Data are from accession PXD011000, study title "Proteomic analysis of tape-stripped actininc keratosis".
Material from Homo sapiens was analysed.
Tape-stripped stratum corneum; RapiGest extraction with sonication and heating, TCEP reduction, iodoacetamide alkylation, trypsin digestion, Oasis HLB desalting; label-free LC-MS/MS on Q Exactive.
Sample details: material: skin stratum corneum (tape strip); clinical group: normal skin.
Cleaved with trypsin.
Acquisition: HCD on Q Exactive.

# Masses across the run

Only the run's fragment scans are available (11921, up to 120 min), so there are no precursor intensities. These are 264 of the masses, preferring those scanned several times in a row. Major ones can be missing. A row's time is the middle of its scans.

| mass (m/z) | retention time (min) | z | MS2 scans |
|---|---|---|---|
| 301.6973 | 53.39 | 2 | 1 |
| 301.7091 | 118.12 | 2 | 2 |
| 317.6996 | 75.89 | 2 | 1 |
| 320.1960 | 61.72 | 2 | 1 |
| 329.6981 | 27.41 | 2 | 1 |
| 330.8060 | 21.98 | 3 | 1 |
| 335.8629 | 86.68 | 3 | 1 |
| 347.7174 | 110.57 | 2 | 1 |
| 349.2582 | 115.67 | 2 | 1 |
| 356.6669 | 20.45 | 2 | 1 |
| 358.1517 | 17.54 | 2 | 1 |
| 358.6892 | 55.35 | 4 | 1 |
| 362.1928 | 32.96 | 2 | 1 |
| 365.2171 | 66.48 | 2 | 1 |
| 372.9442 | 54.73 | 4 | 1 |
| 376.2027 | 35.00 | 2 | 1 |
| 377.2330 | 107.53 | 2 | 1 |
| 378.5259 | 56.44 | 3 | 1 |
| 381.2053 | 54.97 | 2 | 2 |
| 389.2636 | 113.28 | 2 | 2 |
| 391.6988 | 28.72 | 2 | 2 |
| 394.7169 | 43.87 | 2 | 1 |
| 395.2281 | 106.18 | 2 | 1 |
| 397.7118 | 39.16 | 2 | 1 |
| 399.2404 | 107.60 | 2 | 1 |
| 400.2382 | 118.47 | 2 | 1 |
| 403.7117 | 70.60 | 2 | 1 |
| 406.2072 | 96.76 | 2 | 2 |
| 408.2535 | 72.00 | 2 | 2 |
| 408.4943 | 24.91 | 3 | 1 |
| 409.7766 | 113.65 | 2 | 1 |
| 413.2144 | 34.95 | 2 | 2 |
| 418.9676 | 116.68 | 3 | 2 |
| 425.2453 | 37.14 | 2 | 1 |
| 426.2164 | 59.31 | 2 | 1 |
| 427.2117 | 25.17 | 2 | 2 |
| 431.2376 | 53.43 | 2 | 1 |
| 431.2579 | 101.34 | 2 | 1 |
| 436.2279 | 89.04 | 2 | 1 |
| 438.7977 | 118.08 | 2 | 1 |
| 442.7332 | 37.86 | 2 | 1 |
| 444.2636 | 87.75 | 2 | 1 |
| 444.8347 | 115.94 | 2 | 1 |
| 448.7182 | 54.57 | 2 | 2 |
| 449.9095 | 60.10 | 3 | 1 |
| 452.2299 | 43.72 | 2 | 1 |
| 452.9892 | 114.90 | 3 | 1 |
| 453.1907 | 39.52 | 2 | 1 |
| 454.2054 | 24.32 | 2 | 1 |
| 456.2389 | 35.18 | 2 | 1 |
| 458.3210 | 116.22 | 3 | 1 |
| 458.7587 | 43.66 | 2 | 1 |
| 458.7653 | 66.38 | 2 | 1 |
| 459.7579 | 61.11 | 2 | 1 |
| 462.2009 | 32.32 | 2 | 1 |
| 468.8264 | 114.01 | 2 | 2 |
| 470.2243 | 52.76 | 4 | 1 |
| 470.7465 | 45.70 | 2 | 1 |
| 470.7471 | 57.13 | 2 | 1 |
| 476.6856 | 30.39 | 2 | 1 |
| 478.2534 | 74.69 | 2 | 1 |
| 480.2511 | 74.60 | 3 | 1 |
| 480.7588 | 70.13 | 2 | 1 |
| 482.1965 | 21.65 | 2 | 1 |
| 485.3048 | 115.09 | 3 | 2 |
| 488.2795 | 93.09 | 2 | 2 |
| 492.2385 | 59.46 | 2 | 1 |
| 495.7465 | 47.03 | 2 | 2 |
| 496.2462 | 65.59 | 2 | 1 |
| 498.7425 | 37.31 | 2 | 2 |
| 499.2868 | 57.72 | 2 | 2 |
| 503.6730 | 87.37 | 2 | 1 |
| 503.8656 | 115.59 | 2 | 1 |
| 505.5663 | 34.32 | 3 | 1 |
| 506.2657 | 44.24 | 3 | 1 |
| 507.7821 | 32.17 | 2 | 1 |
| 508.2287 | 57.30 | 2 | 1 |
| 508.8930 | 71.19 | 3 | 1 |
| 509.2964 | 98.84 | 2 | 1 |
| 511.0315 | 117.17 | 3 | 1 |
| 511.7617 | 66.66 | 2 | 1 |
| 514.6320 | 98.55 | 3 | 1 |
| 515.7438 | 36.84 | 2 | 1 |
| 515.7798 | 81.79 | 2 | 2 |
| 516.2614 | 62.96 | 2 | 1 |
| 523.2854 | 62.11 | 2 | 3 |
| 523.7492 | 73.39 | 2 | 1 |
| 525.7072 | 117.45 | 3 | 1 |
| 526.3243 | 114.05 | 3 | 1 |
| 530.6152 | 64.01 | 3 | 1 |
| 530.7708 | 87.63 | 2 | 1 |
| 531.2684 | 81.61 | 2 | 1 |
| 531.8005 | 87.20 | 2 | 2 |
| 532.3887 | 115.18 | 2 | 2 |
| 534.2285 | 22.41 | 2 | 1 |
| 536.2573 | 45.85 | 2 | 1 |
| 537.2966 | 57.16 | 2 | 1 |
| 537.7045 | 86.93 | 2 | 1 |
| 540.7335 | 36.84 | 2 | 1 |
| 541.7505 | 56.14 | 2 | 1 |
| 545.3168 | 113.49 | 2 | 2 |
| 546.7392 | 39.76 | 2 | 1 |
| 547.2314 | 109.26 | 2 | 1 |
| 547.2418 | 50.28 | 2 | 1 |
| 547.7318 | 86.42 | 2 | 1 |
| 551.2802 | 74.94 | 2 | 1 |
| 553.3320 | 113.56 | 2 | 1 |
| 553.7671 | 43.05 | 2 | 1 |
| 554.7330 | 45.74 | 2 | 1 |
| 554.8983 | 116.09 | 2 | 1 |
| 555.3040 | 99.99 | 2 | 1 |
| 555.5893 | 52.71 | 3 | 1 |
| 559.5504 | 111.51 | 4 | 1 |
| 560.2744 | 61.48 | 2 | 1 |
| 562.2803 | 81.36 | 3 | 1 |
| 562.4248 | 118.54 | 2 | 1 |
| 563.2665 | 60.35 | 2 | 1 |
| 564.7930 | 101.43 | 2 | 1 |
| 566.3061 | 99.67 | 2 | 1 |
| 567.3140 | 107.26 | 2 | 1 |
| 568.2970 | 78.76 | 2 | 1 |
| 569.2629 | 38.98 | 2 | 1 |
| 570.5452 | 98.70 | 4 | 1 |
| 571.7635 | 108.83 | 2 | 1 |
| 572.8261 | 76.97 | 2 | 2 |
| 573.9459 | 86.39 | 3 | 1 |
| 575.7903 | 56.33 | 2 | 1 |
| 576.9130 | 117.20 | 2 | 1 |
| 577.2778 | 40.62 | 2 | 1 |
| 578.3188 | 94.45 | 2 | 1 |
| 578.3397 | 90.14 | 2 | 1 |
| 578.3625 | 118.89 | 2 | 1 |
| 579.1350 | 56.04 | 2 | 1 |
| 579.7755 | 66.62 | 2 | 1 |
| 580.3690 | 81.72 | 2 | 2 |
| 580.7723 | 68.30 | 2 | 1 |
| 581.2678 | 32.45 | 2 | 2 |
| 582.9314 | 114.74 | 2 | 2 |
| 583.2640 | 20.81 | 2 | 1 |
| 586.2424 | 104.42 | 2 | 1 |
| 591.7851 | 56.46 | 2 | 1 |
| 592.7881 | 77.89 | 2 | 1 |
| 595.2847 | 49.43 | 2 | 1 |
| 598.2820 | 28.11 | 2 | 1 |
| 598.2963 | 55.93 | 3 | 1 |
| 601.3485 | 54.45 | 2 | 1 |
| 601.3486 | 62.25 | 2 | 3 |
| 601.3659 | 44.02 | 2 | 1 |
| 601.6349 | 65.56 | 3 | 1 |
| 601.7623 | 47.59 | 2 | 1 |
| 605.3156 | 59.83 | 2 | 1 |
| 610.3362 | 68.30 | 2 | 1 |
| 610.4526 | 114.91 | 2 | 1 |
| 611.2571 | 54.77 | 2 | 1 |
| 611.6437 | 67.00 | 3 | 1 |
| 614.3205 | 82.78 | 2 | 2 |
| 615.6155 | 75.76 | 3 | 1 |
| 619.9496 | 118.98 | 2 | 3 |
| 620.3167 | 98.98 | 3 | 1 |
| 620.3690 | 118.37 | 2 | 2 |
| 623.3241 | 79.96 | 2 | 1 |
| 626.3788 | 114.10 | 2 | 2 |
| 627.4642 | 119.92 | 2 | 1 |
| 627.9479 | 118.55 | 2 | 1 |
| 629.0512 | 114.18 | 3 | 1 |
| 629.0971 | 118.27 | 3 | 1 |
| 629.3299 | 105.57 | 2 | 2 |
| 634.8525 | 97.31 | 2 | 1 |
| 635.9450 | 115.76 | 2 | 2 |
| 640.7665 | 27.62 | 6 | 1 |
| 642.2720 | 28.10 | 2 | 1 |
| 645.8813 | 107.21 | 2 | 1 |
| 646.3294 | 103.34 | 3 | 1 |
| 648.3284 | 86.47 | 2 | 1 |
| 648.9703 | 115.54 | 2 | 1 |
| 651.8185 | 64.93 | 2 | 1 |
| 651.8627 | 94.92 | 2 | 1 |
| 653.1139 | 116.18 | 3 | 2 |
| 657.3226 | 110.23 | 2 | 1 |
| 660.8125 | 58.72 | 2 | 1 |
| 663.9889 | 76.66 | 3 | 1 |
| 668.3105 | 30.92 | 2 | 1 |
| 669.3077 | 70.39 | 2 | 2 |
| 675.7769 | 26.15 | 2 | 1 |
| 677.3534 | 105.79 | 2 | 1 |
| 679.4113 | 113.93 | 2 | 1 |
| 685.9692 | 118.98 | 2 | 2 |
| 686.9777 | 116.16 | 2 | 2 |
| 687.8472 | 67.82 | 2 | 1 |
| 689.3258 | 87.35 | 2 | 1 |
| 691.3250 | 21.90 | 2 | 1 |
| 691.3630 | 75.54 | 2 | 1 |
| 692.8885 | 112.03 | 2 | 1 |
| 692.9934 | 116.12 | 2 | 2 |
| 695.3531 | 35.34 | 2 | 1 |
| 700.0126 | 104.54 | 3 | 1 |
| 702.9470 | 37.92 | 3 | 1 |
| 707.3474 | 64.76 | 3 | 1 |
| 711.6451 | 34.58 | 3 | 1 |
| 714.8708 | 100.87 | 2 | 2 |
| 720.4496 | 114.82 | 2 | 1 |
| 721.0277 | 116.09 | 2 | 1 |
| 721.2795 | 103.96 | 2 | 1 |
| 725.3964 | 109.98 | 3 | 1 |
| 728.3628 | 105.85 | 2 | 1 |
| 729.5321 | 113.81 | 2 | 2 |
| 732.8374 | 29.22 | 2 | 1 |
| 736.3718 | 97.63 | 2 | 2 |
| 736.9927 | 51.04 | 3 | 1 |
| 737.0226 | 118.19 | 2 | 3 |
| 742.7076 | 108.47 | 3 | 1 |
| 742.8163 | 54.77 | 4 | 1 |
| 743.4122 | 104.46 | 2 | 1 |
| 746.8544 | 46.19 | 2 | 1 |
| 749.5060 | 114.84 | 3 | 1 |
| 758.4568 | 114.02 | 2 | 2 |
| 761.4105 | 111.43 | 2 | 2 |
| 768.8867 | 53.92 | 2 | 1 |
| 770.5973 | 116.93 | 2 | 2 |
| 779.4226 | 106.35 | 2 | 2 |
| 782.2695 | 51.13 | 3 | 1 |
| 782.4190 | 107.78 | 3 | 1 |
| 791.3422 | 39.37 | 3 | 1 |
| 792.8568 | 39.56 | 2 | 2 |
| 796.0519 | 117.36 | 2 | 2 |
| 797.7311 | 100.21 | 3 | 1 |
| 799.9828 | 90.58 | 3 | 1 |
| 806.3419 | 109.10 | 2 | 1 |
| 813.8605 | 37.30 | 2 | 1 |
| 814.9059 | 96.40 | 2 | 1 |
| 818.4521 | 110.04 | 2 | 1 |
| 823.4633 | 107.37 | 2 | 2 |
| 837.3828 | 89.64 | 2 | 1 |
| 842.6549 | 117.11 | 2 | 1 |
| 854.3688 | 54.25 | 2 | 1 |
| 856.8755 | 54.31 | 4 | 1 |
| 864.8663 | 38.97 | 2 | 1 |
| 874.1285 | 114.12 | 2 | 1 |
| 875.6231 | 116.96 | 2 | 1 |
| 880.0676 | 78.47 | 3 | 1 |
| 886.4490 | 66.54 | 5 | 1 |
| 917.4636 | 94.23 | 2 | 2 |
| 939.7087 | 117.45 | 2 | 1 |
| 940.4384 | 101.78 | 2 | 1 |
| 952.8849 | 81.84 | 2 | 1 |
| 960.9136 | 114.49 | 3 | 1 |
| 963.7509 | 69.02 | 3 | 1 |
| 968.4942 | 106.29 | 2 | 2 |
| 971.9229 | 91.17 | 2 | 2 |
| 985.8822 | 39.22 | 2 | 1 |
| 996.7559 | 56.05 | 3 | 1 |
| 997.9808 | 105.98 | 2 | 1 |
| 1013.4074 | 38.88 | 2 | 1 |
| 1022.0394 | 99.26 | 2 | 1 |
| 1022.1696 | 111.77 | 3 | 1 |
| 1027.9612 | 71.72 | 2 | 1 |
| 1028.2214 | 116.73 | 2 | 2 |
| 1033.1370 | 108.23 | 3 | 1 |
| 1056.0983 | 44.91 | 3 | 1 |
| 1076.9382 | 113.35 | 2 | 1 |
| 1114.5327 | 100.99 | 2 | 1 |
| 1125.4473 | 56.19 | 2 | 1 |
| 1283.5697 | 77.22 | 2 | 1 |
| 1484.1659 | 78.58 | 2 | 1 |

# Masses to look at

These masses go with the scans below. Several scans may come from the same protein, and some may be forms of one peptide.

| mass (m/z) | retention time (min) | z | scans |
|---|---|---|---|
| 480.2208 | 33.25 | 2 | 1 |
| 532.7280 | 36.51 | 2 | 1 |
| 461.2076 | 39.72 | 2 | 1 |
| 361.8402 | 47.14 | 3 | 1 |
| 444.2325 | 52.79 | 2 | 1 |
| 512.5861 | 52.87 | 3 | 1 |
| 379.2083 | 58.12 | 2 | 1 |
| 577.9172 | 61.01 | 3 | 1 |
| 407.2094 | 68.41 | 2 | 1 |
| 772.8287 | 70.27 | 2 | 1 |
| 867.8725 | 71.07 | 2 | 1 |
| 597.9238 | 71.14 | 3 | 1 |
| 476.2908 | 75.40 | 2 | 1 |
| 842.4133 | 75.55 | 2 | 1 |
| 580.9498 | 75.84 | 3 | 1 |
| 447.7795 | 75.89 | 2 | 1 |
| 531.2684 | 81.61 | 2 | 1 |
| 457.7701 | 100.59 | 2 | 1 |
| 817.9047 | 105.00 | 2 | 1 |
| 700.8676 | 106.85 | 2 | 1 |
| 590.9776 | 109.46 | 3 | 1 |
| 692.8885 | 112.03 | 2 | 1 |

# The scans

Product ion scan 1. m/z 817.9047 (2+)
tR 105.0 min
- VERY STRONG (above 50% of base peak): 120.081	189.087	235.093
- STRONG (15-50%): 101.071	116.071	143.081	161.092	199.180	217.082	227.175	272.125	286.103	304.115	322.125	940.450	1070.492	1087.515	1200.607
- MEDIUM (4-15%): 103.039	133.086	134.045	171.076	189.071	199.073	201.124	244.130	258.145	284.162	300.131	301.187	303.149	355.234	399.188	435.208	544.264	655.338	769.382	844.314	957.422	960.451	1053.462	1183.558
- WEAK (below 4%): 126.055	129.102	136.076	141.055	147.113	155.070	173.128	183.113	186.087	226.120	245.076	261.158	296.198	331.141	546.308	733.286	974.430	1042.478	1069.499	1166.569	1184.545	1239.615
Assigned peaks: 134.045 y(1) +D, 235.093 y(2) +T, 322.125 y(3) +S, 435.208 y(4) +I, 227.175 b(2) +IL, 355.234 b(3) +Q, 655.338 b(6) +GNE, 769.382 b(7) +N, 940.450 b(9) +GN, 1087.515 b(10) +F, 1200.607 b(11) +I, 217.082 y(2)-18, 304.115 y(3)-18, 1069.499 b(10)-18, 1070.492 b(10)-17, 1183.558 b(11)-17, 199.180 a(2), 161.092 ST-28 internal, 171.076 ST-18 internal, 173.128 IS-28 internal, 183.113 IS-18 internal, 186.087 QG internal, 189.087 ST internal, 201.124 IS internal, 261.158 FI internal, 300.131 QGN internal, 101.071 immonium Q, 120.081 immonium F
Interpretation: ILQGNENGNFIISTD
Reliability: very high, 99%

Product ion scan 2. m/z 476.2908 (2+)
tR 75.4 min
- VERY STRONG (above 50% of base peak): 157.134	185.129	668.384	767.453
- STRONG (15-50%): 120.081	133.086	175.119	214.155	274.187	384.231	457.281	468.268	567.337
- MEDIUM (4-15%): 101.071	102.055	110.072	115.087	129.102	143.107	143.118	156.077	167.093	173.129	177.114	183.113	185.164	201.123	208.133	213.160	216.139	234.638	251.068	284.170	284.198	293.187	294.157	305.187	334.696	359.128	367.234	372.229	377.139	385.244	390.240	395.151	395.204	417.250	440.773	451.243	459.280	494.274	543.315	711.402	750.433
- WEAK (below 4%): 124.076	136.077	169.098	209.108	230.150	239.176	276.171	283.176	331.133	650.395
Assigned peaks: 175.119 y(1) +R, 274.187 y(2) +V, 468.268 y(3) +H[+57.0215], 567.337 y(4) +V, 284.170 y(4)^2, 668.384 y(5) +T, 334.696 y(5)^2, 767.453 y(6) +V, 384.231 y(6)^2, 440.773 y(7)^2 +L, 185.129 b(2) +AL, 284.198 b(3) +V, 385.244 b(4) +T, 451.243 y(3)-17, 750.433 y(6)-17, 367.234 b(4)-18, 157.134 a(2), 173.129 VT-28 internal, 183.113 VT-18 internal, 185.164 LV-28 internal, 201.123 VT internal, 213.160 LV internal, 294.157 VH[+57.0215] internal, 395.204 TVH[+57.0215] internal, 494.274 VTVH[+57.0215] internal, 110.072 immonium H
Interpretation: ALVTVH[+57.0215]VR
Reliability: high, 90%

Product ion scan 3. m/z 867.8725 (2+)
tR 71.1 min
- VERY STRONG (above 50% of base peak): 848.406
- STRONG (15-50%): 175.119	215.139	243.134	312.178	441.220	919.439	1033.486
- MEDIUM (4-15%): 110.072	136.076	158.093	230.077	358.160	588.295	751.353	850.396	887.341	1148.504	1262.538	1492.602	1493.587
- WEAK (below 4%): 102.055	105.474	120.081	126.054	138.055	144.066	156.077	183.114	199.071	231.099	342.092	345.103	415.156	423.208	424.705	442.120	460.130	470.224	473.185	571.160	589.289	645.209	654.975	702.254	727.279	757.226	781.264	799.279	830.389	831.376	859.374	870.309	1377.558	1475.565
Assigned peaks: 175.119 y(1) +R, 312.178 y(2) +H, 441.220 y(3) +E, 588.295 y(4) +F, 751.353 y(5) +Y, 848.406 y(6) +P, 919.439 y(7) +A, 1033.486 y(8) +N, 1148.504 y(9) +D, 1262.538 y(10) +N, 1377.558 y(11) +D, 1492.602 y(12) +D, 243.134 b(2) +IE, 358.160 b(3) +D, 473.185 b(4) +D, 702.254 b(6) +ND, 887.341 b(8) +NA, 158.093 y(1)-17, 423.208 y(3)-18, 830.389 y(6)-18, 831.376 y(6)-17, 1475.565 y(12)-17, 799.279 b(7)-17, 870.309 b(8)-17, 215.139 a(2), 230.077 DN internal, 345.103 DDN internal, 415.156 NDNA internal, 460.130 DDND internal, 102.055 immonium E, 110.072 immonium H, 120.081 immonium F, 136.076 immonium Y
Interpretation: IEDDNDNAPYFEHR
Reliability: very high, 99%

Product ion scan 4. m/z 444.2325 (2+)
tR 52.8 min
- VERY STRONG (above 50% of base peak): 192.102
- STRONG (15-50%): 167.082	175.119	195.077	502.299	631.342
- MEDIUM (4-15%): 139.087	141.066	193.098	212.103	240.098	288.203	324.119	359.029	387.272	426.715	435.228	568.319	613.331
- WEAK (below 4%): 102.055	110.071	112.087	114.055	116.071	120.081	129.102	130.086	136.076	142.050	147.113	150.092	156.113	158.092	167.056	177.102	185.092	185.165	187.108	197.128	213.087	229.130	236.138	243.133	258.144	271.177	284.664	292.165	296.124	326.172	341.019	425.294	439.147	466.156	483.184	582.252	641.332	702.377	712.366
Assigned peaks: 175.119 y(1) +R, 288.203 y(2) +I, 387.272 y(3) +V, 502.299 y(4) +D, 631.342 y(5) +E, 702.377 y(6) +A, 271.177 y(2)-17, 613.331 y(5)-18, 240.098 b(2)-17, 483.184 b(4)-18, 582.252 b(5)-18, 158.092 a(1), 229.130 a(2), 435.228 parent-18^2, 102.055 immonium E, 112.087 immonium R-17
Interpretation: [+57.0215]-QAEDVIR
Reliability: high, 85%

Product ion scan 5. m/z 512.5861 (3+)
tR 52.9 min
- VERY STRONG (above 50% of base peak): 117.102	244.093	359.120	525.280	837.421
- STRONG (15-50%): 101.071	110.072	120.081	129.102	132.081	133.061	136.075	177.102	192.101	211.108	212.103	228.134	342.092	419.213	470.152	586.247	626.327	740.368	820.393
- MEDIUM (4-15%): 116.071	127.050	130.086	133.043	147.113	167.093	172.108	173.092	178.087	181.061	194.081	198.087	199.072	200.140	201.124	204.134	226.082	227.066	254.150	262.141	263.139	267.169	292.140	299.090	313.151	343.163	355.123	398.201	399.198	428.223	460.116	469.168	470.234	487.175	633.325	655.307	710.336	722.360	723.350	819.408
Assigned peaks: 147.113 y(1) +K, 428.223 y(3) +H[+57.0215]S, 525.280 y(4) +P, 263.139 y(4)^2, 626.327 y(5) +T, 740.368 y(6) +N, 837.421 y(7) +P, 419.213 y(7)^2, 228.134 b(2) +VQ, 343.163 b(3) +D, 586.247 b(5) +QD, 129.102 y(1)-18, 130.086 y(1)-17, 722.360 y(6)-18, 723.350 y(6)-17, 819.408 y(7)-18, 820.393 y(7)-17, 710.336 y(12)-17^2, 211.108 b(2)-17, 200.140 a(2), 212.103 PN internal, 244.093 QD internal, 292.140 PH[+57.0215] internal, 313.151 PNT internal, 359.120 DQD internal, 487.175 QDQD internal, 101.071 immonium Q, 110.072 immonium H
Interpretation: VQDQDLPNTPH[+57.0215]SK
Reliability: moderate, 75%

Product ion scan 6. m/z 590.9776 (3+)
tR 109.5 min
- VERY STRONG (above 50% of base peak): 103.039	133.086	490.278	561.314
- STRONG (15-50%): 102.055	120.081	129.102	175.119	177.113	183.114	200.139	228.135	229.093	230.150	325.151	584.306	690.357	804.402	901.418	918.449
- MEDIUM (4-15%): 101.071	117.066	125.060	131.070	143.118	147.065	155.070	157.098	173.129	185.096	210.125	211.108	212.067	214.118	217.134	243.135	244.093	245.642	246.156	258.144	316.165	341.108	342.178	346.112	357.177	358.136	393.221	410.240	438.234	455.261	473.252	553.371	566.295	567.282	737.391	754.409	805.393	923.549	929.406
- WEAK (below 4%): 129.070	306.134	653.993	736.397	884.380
Assigned peaks: 175.119 y(1) +R, 246.156 y(2) +A, 393.221 y(3) +F, 490.278 y(4) +P, 245.642 y(4)^2, 561.314 y(5) +A, 690.357 y(6) +E, 804.402 y(7) +N, 918.449 y(8) +N, 228.135 b(2) +QV, 342.178 b(3) +N, 455.261 b(4) +L, 584.306 b(5) +E, 754.409 b(7) +IG, 473.252 y(4)-17, 901.418 y(8)-17, 210.125 b(2)-18, 211.108 b(2)-17, 325.151 b(3)-17, 438.234 b(4)-17, 566.295 b(5)-18, 567.282 b(5)-17, 736.397 b(7)-18, 101.071 a(1), 200.139 a(2), 129.102 GV-28 internal, 157.098 GV internal, 214.118 VN internal, 229.093 NN internal, 243.135 LE internal, 244.093 NE internal, 316.165 APF internal, 357.177 NLE internal, 358.136 NNE internal, 102.055 immonium E, 120.081 immonium F
Interpretation: QVNLEIGVNNEAPFAR
Reliability: very high, 99%

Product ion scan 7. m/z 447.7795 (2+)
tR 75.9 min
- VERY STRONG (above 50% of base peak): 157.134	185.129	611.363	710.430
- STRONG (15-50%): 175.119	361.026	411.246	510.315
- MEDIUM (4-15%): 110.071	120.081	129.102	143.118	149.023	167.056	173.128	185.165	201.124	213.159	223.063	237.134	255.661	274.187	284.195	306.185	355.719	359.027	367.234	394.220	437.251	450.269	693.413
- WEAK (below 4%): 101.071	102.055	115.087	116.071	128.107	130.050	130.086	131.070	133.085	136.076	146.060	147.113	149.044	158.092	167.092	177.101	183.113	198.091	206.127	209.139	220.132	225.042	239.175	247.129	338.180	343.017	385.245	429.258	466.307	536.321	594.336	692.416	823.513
Relative to scan 2, the neutral mass is about 57.02 Da lighter. Recurring here: that scan's b(2), b(3), b(4), y(1) and y(2). Moved by the same mass, divided by the ion's charge: that scan's y(3) to 411.246, y(4) to 510.315, y(4)^2 to 255.661, y(5) to 611.363, y(5)^2 to 306.185.
Assigned peaks: 175.119 y(1) +R, 274.187 y(2) +V, 411.246 y(3) +H, 510.315 y(4) +V, 255.661 y(4)^2, 611.363 y(5) +T, 306.185 y(5)^2, 710.430 y(6) +V, 355.719 y(6)^2, 823.513 y(7) +L, 185.129 b(2) +AL, 284.195 b(3) +V, 385.245 b(4) +T, 158.092 y(1)-17, 394.220 y(3)-17, 594.336 y(5)-17, 692.416 y(6)-18, 367.234 b(4)-18, 466.307 b(5)-18, 157.134 a(2), 173.128 VT-28 internal, 183.113 VT-18 internal, 185.165 LV-28 internal, 201.124 VT internal, 209.139 VH-28 internal, 213.159 LV internal, 237.134 VH internal, 338.180 TVH internal, 437.251 VTVH internal, 110.071 immonium H
Interpretation: ALVTVHVR
Reliability: very high, 99%

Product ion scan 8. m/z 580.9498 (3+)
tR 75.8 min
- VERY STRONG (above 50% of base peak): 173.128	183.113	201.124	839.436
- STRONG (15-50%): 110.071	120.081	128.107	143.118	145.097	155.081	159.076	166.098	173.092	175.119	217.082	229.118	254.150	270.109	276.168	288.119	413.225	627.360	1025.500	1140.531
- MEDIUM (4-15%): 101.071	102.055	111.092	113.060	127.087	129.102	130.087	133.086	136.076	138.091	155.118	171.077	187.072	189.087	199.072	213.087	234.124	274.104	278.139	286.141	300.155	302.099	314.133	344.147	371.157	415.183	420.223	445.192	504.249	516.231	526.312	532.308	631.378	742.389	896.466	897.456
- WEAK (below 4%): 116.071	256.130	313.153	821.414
Assigned peaks: 175.119 y(1) +R, 276.168 y(2) +T, 413.225 y(3) +H, 526.312 y(4) +L, 627.360 y(5) +T, 742.389 y(6) +D, 839.436 y(7) +P, 420.223 y(7)^2, 1025.500 y(8) +E[+57.0215], 1140.531 y(9) +D, 201.124 b(2) +VT, 504.249 y(8)-18^2, 183.113 b(2)-18, 254.150 b(3)-18, 173.128 a(2), 145.097 TA-28 internal, 155.081 TA-18 internal, 173.092 TA internal, 189.087 TD-28 internal, 199.072 TD-18 internal, 213.087 PD internal, 217.082 TD internal, 229.118 DL internal, 270.109 ATD-18 internal, 274.104 DE[+57.0215]-28 internal, 288.119 ATD internal, 302.099 DE[+57.0215] internal, 314.133 PDT internal, 344.147 DLD internal, 415.183 LDE[+57.0215] internal, 445.192 TDLD internal, 110.071 immonium H
Interpretation: VTATDLDE[+57.0215]PDTLHTR
Reliability: high, 85%

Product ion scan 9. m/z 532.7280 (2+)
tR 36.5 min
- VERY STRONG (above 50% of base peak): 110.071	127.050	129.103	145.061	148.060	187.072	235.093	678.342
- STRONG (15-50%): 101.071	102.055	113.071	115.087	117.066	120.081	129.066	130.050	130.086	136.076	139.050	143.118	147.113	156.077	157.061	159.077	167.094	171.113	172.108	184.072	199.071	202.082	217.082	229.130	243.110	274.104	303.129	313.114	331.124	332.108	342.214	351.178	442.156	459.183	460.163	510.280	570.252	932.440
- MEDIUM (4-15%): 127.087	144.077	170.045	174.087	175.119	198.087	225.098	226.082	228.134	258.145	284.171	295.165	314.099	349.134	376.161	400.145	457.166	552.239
Assigned peaks: 148.060 y(1) +E, 235.093 y(2) +S, 349.134 y(3) +N, 145.061 b(2) +GS, 202.082 b(3) +G, 331.124 b(4) +E, 130.050 y(1)-18, 217.082 y(2)-18, 332.108 y(3)-17, 459.183 y(4)-18, 460.163 y(4)-17, 127.050 b(2)-18, 184.072 b(3)-18, 313.114 b(4)-18, 400.145 b(5)-18, 457.166 b(6)-18, 570.252 b(7)-18, 117.066 a(2), 174.087 a(3), 303.129 a(4), 258.145 SGI internal, 274.104 SGE internal, 101.071 immonium Q, 102.055 immonium E
Interpretation: GSGESGIQNSE
Reliability: very high, 99%

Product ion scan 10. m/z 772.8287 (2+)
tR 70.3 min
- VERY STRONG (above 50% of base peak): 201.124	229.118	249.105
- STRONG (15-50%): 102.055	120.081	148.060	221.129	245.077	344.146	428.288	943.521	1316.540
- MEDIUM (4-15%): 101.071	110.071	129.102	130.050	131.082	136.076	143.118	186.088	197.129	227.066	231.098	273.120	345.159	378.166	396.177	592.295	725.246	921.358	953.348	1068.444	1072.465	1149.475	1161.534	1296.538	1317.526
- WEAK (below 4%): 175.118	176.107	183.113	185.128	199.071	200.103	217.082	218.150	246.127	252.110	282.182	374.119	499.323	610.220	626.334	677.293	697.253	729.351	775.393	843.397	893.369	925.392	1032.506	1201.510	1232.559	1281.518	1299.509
Assigned peaks: 148.060 y(1) +E, 249.105 y(2) +T, 396.177 y(3) +F, 592.295 y(5) +PV, 729.351 y(6) +H, 843.397 y(7) +N, 1072.465 y(9) +ND, 1201.510 y(10) +E, 1316.540 y(11) +D, 229.118 b(2) +VE, 344.146 b(3) +D, 953.348 b(8), 1149.475 b(10) +PV, 1296.538 b(11) +F, 130.050 y(1)-18, 231.098 y(2)-18, 378.166 y(3)-18, 1299.509 y(11)-17, 201.124 a(2), 197.129 PV internal, 217.082 ED-28 internal, 227.066 ED-18 internal, 245.077 ED internal, 252.110 NH internal, 374.119 EDE internal, 102.055 immonium E, 110.071 immonium H, 120.081 immonium F
Interpretation: VEDENDNHPVFTE
Reliability: very high, 99%

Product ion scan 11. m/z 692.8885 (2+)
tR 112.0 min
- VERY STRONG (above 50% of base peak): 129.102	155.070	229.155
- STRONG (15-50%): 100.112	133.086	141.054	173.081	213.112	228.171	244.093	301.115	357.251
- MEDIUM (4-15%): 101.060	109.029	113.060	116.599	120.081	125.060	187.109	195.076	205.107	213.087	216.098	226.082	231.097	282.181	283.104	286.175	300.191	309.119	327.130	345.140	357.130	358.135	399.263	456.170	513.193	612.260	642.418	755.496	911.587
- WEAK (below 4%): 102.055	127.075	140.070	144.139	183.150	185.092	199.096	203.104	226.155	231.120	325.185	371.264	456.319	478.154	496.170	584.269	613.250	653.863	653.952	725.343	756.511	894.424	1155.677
Assigned peaks: 229.155 y(2) +PL, 357.251 y(3) +K, 456.319 y(4) +V, 642.418 y(6) +SV, 755.496 y(7) +L, 911.587 y(9) +GV, 231.097 b(2) +ET, 345.140 b(3) +N, 213.087 b(2)-18, 327.130 b(3)-18, 456.170 b(4)-18, 513.193 b(5)-18, 612.260 b(6)-18, 613.250 b(6)-17, 725.343 b(7)-18, 102.055 a(1), 203.104 a(2), 282.181 VLS-18 internal, 283.104 NEG-18 internal, 286.175 SVV internal, 300.191 VLS internal, 301.115 NEG internal, 399.263 VLSV internal
Interpretation: ETNEGVLSVVKPL
Reliability: very high, 99%

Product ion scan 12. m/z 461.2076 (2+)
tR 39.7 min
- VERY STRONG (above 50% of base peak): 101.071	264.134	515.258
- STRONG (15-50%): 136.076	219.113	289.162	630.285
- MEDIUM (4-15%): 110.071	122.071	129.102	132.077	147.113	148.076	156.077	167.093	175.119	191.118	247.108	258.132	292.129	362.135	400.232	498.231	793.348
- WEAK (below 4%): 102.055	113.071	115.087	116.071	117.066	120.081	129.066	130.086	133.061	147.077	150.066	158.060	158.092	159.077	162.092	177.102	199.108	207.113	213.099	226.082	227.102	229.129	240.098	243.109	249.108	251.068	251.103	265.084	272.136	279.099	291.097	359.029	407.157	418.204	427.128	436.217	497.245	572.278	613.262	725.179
Assigned peaks: 175.119 y(1) +R, 289.162 y(2) +N, 418.204 y(3) +E, 515.258 y(4) +P, 258.132 y(4)^2, 630.285 y(5) +D, 793.348 y(6) +Y, 129.066 b(1) +[+57.0215]-A, 292.129 b(2) +Y, 407.157 b(3) +D, 158.092 y(1)-17, 272.136 y(2)-17, 497.245 y(4)-18, 498.231 y(4)-17, 613.262 y(5)-17, 101.071 a(1), 264.134 a(2), 199.108 PE-28 internal, 227.102 PE internal, 251.103 YD-28 internal, 279.099 YD internal, 102.055 immonium E, 136.076 immonium Y
Interpretation: [+57.0215]-AYDPENR
Reliability: high, 90%

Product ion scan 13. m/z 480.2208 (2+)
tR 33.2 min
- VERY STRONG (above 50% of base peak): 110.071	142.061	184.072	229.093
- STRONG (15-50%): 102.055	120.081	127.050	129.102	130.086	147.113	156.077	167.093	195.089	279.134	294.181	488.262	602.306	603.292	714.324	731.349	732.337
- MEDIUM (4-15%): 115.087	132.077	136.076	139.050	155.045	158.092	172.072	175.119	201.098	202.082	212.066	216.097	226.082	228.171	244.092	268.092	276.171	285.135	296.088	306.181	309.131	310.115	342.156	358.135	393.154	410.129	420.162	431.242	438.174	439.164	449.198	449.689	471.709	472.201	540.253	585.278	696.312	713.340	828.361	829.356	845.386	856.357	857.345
Assigned peaks: 147.113 y(1) +K, 294.181 y(2) +F, 431.242 y(3) +H, 488.262 y(4) +G, 602.306 y(5) +N, 731.349 y(6) +E, 845.386 y(7) +N, 229.093 b(2) +[+57.0215]-GN, 358.135 b(3) +E, 129.102 y(1)-18, 130.086 y(1)-17, 276.171 y(2)-18, 585.278 y(5)-17, 713.340 y(6)-18, 714.324 y(6)-17, 828.361 y(7)-17, 212.066 b(2)-17, 201.098 a(2), 471.709 parent-17^2, 309.131 NGH internal, 342.156 GHF internal, 438.174 ENGH internal, 102.055 immonium E, 110.071 immonium H, 120.081 immonium F
Interpretation: [+57.0215]-GNENGHFK
Reliability: high, 85%

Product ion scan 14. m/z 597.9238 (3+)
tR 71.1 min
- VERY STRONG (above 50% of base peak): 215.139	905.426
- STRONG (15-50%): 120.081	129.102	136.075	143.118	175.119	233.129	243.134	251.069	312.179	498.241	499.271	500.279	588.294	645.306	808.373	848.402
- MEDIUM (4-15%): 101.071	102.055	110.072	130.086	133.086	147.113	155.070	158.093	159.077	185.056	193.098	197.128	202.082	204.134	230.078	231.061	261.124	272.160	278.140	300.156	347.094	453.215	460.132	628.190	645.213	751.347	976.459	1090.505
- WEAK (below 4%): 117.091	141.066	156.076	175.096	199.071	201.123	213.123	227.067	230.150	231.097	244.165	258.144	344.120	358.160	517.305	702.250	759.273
Relative to scan 3, this peptide measures about 57.02 Da heavier. Recurring here: scan 3's b(2), b(3), b(6), y(1) and y(2). Moved by the same mass: that scan's y(3) to 498.241, y(4) to 645.306, y(5) to 808.373, y(6) to 905.426, y(7) to 976.459.
Assigned peaks: 175.119 y(1) +R, 312.179 y(2) +H, 498.241 y(3) +E[+57.0215], 645.306 y(4) +F, 808.373 y(5) +Y, 905.426 y(6) +P, 453.215 y(6)^2, 976.459 y(7) +A, 1090.505 y(8) +N, 243.134 b(2) +IE, 358.160 b(3) +D, 702.250 b(6) +DND, 158.093 y(1)-17, 215.139 a(2), 202.082 DN-28 internal, 230.078 DN internal, 231.061 DD internal, 233.129 PY-28 internal, 261.124 PY internal, 344.120 NDN internal, 460.132 DDND internal, 102.055 immonium E, 110.072 immonium H, 120.081 immonium F, 136.075 immonium Y
Interpretation: IEDDNDNAPYFE[+57.0215]HR
Reliability: moderate, 70%
Runners-up: IEDDNDNAPYFEH[+57.0215]R (very low, 5%)

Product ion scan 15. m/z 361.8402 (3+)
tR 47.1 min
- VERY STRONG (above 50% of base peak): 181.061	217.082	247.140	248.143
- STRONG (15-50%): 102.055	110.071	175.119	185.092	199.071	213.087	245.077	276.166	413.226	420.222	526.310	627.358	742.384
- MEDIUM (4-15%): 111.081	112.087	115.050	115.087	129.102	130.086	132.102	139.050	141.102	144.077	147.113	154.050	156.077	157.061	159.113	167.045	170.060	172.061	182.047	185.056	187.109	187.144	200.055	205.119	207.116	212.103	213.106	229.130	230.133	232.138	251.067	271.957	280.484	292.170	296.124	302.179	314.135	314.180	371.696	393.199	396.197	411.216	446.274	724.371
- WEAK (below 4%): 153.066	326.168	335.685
Compared with scan 8, this peptide measures about 657.33 Da lighter. Shared peaks include that scan's y(1), y(2), y(3), y(4), y(5), y(6) and y(7)^2.
Assigned peaks: 175.119 y(1) +R, 276.166 y(2) +T, 413.226 y(3) +H, 207.116 y(3)^2, 526.310 y(4) +L, 627.358 y(5) +T, 314.180 y(5)^2, 742.384 y(6) +D, 371.696 y(6)^2, 420.222 y(7)^2 +P, 280.484 y(7)^3, 245.077 b(2) +DE, 396.197 y(3)-17, 724.371 y(6)-18, 411.216 y(7)-18^2, 217.082 a(2), 314.135 a(3), 102.055 immonium E, 110.071 immonium H, 112.087 immonium R-17
Interpretation: DEPDTLHTR
Reliability: very high, 99%

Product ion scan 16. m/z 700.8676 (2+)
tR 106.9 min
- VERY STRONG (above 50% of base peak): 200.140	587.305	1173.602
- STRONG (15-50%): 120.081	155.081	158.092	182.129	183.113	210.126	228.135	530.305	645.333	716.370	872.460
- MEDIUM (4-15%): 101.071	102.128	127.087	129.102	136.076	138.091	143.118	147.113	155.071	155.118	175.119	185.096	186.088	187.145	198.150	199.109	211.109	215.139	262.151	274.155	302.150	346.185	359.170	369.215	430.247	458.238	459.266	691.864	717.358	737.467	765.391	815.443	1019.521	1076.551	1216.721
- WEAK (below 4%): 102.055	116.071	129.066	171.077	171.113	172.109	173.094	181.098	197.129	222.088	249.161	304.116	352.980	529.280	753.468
Assigned peaks: 175.119 y(1) +R, 346.185 y(3) +GN, 459.266 y(4) +L, 530.305 y(5) +A, 645.333 y(6) +D, 716.370 y(7) +A, 815.443 y(8) +V, 872.460 y(9) +G, 1019.521 y(10) +F, 1076.551 y(11) +G, 1173.602 y(12) +P, 587.305 y(12)^2, 228.135 b(2) +QV, 529.280 b(5) +PGF, 158.092 y(1)-17, 210.126 b(2)-18, 211.109 b(2)-17, 101.071 a(1), 200.140 a(2), 691.864 parent-18^2, 127.087 PG-28 internal, 143.118 VA-28 internal, 155.081 PG internal, 171.113 VA internal, 197.129 VP internal, 302.150 PGF internal, 359.170 PGFG internal, 458.238 PGFGV internal, 120.081 immonium F
Interpretation: QVPGFGVADALGNR
Reliability: very high, 99%

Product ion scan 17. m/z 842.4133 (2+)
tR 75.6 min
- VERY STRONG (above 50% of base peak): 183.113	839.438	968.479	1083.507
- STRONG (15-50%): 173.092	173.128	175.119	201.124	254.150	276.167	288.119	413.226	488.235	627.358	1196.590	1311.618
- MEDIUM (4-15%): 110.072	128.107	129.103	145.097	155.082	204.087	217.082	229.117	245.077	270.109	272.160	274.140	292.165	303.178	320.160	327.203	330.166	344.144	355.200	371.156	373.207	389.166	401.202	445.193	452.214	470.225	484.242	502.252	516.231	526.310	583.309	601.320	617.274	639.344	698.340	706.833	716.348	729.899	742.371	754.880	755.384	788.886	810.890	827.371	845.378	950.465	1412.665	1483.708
Relative to scan 8, this peptide measures about 57.02 Da lighter. Shared peaks include that scan's b(2), y(1), y(2), y(3), y(4), y(5) and y(7). Shifted by that mass: scan 8's y(8) to 968.479, y(9) to 1083.507.
Assigned peaks: 175.119 y(1) +R, 276.167 y(2) +T, 413.226 y(3) +H, 526.310 y(4) +L, 627.358 y(5) +T, 839.438 y(7) +PD, 968.479 y(8) +E, 1083.507 y(9) +D, 1196.590 y(10) +L, 1311.618 y(11) +D, 1412.665 y(12) +T, 706.833 y(12)^2, 1483.708 y(13) +A, 201.124 b(2) +VT, 272.160 b(3) +A, 373.207 b(4) +T, 488.235 b(5) +D, 601.320 b(6) +L, 716.348 b(7) +D, 950.465 y(8)-18, 183.113 b(2)-18, 254.150 b(3)-18, 355.200 b(4)-18, 470.225 b(5)-18, 583.309 b(6)-18, 698.340 b(7)-18, 827.371 b(8)-18, 173.128 a(2), 145.097 TA-28 internal, 155.082 TA-18 internal, 173.092 TA internal, 217.082 TD internal, 229.117 DL internal, 245.077 DE internal, 270.109 ATD-18 internal, 274.140 TAT internal, 288.119 ATD internal, 330.166 TDL internal, 344.144 DLD internal, 389.166 TATD internal, 401.202 ATDL internal, 445.193 TDLD internal, 110.072 immonium H
Interpretation: VTATDLDEPDTLHTR
Reliability: very high, 99%

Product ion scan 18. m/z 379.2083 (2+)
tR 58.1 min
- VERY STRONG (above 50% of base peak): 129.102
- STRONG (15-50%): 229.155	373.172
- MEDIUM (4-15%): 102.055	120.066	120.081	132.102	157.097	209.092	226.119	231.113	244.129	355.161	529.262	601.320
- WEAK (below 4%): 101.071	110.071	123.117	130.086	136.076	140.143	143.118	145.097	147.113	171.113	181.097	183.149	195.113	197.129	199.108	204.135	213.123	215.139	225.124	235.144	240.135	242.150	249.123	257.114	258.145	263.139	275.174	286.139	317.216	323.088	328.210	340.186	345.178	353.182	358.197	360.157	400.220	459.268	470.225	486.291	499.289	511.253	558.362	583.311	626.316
Assigned peaks: 132.102 y(1) +L, 229.155 y(2) +P, 358.197 y(3) +E, 486.291 y(4) +K, 601.320 y(5) +D, 157.097 b(2) +GV, 400.220 b(4) +DK, 529.262 b(5) +E, 626.316 b(6) +P, 340.186 y(3)-18, 583.311 y(5)-18, 511.253 b(5)-18, 129.102 a(2), 244.129 a(3), 240.135 KE-18 internal, 258.145 KE internal, 355.161 DKE-18 internal, 373.172 DKE internal, 470.225 DKEP internal, 102.055 immonium E
Interpretation: GVDKEPL
Reliability: high, 95%

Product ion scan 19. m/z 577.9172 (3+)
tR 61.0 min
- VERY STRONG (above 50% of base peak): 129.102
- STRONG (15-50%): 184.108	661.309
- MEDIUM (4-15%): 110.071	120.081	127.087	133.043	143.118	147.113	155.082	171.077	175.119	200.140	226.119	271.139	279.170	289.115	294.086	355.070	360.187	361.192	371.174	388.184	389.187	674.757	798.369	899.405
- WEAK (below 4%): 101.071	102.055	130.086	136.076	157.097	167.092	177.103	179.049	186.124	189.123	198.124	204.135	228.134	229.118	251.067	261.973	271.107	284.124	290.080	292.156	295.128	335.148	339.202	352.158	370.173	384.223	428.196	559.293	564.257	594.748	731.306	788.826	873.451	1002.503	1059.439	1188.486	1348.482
Assigned peaks: 175.119 y(1) +R, 335.148 y(2) +C[+57.0215], 564.257 y(4) +TQ, 661.309 y(5) +P, 798.369 y(6) +H, 899.405 y(7) +T, 1059.439 y(8) +C[+57.0215], 1188.486 y(9) +E, 594.748 y(9)^2, 674.757 y(10)^2 +C[+57.0215], 731.306 y(11)^2 +L, 157.097 b(1) +[+57.0215]-V, 271.139 b(2) +N, 384.223 b(3) +L, 129.102 a(1), 200.140 NL-28 internal, 228.134 NL internal, 290.080 C[+57.0215]E internal, 101.071 immonium Q, 102.055 immonium E, 110.071 immonium H, 133.043 immonium C(cam)
Interpretation: [+57.0215]-VNLC[+57.0215]EC[+57.0215]THPTQC[+57.0215]R
Reliability: high, 85%

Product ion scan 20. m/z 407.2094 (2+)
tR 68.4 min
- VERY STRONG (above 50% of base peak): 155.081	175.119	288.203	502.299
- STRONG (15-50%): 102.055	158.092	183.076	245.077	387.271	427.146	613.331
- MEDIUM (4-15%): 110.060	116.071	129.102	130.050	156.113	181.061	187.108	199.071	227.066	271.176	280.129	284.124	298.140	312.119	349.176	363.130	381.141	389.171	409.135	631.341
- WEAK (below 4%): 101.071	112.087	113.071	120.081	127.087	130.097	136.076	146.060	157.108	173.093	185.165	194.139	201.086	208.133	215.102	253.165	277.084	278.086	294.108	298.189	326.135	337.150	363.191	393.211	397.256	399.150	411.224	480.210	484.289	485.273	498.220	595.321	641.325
Against scan 4, the neutral mass is about 74.05 Da lighter. Recurring here: that scan's y(1), y(2), y(3), y(4) and y(5).
Assigned peaks: 175.119 y(1) +R, 288.203 y(2) +I, 387.271 y(3) +V, 502.299 y(4) +D, 631.341 y(5) +E, 183.076 b(2) +[-17.0265]-QA, 312.119 b(3) +E, 427.146 b(4) +D, 157.108 y(1)-18, 158.092 y(1)-17, 271.176 y(2)-17, 484.289 y(4)-18, 485.273 y(4)-17, 613.331 y(5)-18, 294.108 b(3)-18, 409.135 b(4)-18, 155.081 a(2), 284.124 a(3), 399.150 a(4), 173.093 AE-28 internal, 187.108 DV-28 internal, 201.086 AE internal, 215.102 DV internal, 227.066 ED-18 internal, 245.077 ED internal, 101.071 immonium Q, 102.055 immonium E, 112.087 immonium R-17
Interpretation: [-17.0265]-QAEDVIR
Reliability: very high, 99%

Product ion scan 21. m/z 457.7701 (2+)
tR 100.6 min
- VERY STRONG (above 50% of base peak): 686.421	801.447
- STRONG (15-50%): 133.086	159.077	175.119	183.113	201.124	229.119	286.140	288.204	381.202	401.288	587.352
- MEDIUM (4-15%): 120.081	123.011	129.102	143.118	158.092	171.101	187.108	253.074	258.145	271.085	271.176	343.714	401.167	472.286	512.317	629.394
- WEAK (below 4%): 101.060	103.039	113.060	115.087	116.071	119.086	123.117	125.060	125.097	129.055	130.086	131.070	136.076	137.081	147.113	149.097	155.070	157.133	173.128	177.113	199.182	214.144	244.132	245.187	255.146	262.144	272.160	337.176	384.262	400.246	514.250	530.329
Assigned peaks: 175.119 y(1) +R, 288.204 y(2) +L, 401.288 y(3) +I, 587.352 y(4) +E[+57.0215], 686.421 y(5) +V, 343.714 y(5)^2, 801.447 y(6) +D, 229.119 b(2) +ID, 514.250 b(4) +VE[+57.0215], 158.092 y(1)-17, 271.176 y(2)-17, 384.262 y(3)-17, 201.124 a(2), 258.145 VE[+57.0215]-28 internal, 286.140 VE[+57.0215] internal, 401.167 DVE[+57.0215] internal
Interpretation: IDVE[+57.0215]ILR
Reliability: moderate, 75%

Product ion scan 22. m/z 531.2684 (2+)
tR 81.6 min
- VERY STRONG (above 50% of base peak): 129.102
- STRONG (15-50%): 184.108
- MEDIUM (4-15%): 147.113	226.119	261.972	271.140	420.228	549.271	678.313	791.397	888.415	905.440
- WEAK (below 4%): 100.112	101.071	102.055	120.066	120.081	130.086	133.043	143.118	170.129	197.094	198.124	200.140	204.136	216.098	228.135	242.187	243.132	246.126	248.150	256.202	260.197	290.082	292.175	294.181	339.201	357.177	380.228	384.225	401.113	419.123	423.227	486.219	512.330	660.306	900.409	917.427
Assigned peaks: 147.113 y(1) +K, 260.197 y(2) +L, 420.228 y(3) +C[+57.0215], 549.271 y(4) +E, 678.313 y(5) +E, 791.397 y(6) +L, 905.440 y(7) +N, 271.140 b(2) +[+57.0215]-VN, 384.225 b(3) +L, 130.086 y(1)-17, 242.187 y(2)-18, 660.306 y(5)-18, 888.415 y(7)-17, 129.102 a(1), 200.140 NL-28 internal, 228.135 NL internal, 290.082 EC[+57.0215] internal, 357.177 NLE internal, 401.113 EEC[+57.0215]-18 internal, 419.123 EEC[+57.0215] internal, 486.219 NLEE internal, 102.055 immonium E, 133.043 immonium C(cam)
Interpretation: [+57.0215]-VNLEEC[+57.0215]LK
Reliability: high, 85%

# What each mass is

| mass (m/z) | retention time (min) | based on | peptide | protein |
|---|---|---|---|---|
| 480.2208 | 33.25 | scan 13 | [+57.0215]-GNENGHFK | DSC3 |
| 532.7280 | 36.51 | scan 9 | GSGESGIQNSE | DMKN |
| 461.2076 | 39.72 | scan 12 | [+57.0215]-AYDPENR | DSC3 (or a close relative) |
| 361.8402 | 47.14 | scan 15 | DEPDTLHTR | DSC1 |
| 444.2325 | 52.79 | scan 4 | [+57.0215]-QAEDVIR | DMKN |
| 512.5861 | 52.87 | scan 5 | VQDQDLPNTPH[+57.0215]SK (uncertain) | DSC1, if the peptide is right |
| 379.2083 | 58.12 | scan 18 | GVDKEPL | DSC3 |
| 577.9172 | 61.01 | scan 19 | [+57.0215]-VNLC[+57.0215]EC[+57.0215]THPTQC[+57.0215]R | DSC3 |
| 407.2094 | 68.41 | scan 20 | [-17.0265]-QAEDVIR | DMKN |
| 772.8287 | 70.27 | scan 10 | VEDENDNHPVFTE | DSC3 |
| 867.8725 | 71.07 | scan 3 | IEDDNDNAPYFEHR | DSC1 |
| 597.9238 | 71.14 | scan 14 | IEDDNDNAPYFE[+57.0215]HR (uncertain) | DSC1, if the peptide is right |
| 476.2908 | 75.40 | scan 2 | ALVTVH[+57.0215]VR | DSC3 |
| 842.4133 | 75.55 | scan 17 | VTATDLDEPDTLHTR | DSC1 |
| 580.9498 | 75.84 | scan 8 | VTATDLDE[+57.0215]PDTLHTR | DSC1 |
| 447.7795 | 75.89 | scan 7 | ALVTVHVR | DSC3 |
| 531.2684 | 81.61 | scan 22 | [+57.0215]-VNLEEC[+57.0215]LK | DSC1 |
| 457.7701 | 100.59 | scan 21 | IDVE[+57.0215]ILR (uncertain) | DSC1, if the peptide is right |
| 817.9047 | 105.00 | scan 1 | ILQGNENGNFIISTD | DSC1 |
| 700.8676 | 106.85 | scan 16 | QVPGFGVADALGNR | DMKN |
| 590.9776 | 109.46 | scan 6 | QVNLEIGVNNEAPFAR | DSC3 |
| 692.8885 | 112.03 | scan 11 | ETNEGVLSVVKPL | DSC3 |

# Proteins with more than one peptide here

- Scans 1, 3, 8, 15, 17 and 22: 5 peptides of Desmocollin-1 (DSC1, Q08554). These scans cover residues 50-57, 232-245, 264-278 and 394-408 of its 894 residues. Scans 5, 14 and 21 may belong here too.
- Scans 2, 6, 7, 10, 11, 12, 13, 18 and 19: 8 peptides of Desmocollin-3 (DSC3, Q14574). These scans cover residues 177-183, 233-245, 398-405, 411-423, 430-445, 456-463, 495-501 and 666-678 of its 896 residues. 1 of the peptides could also come from a close relative.
- Scans 4, 9, 16 and 20: 3 peptides of Dermokine (DMKN, Q6E0U4). These scans cover residues 85-98, 116-122 and 339-349 of its 476 residues.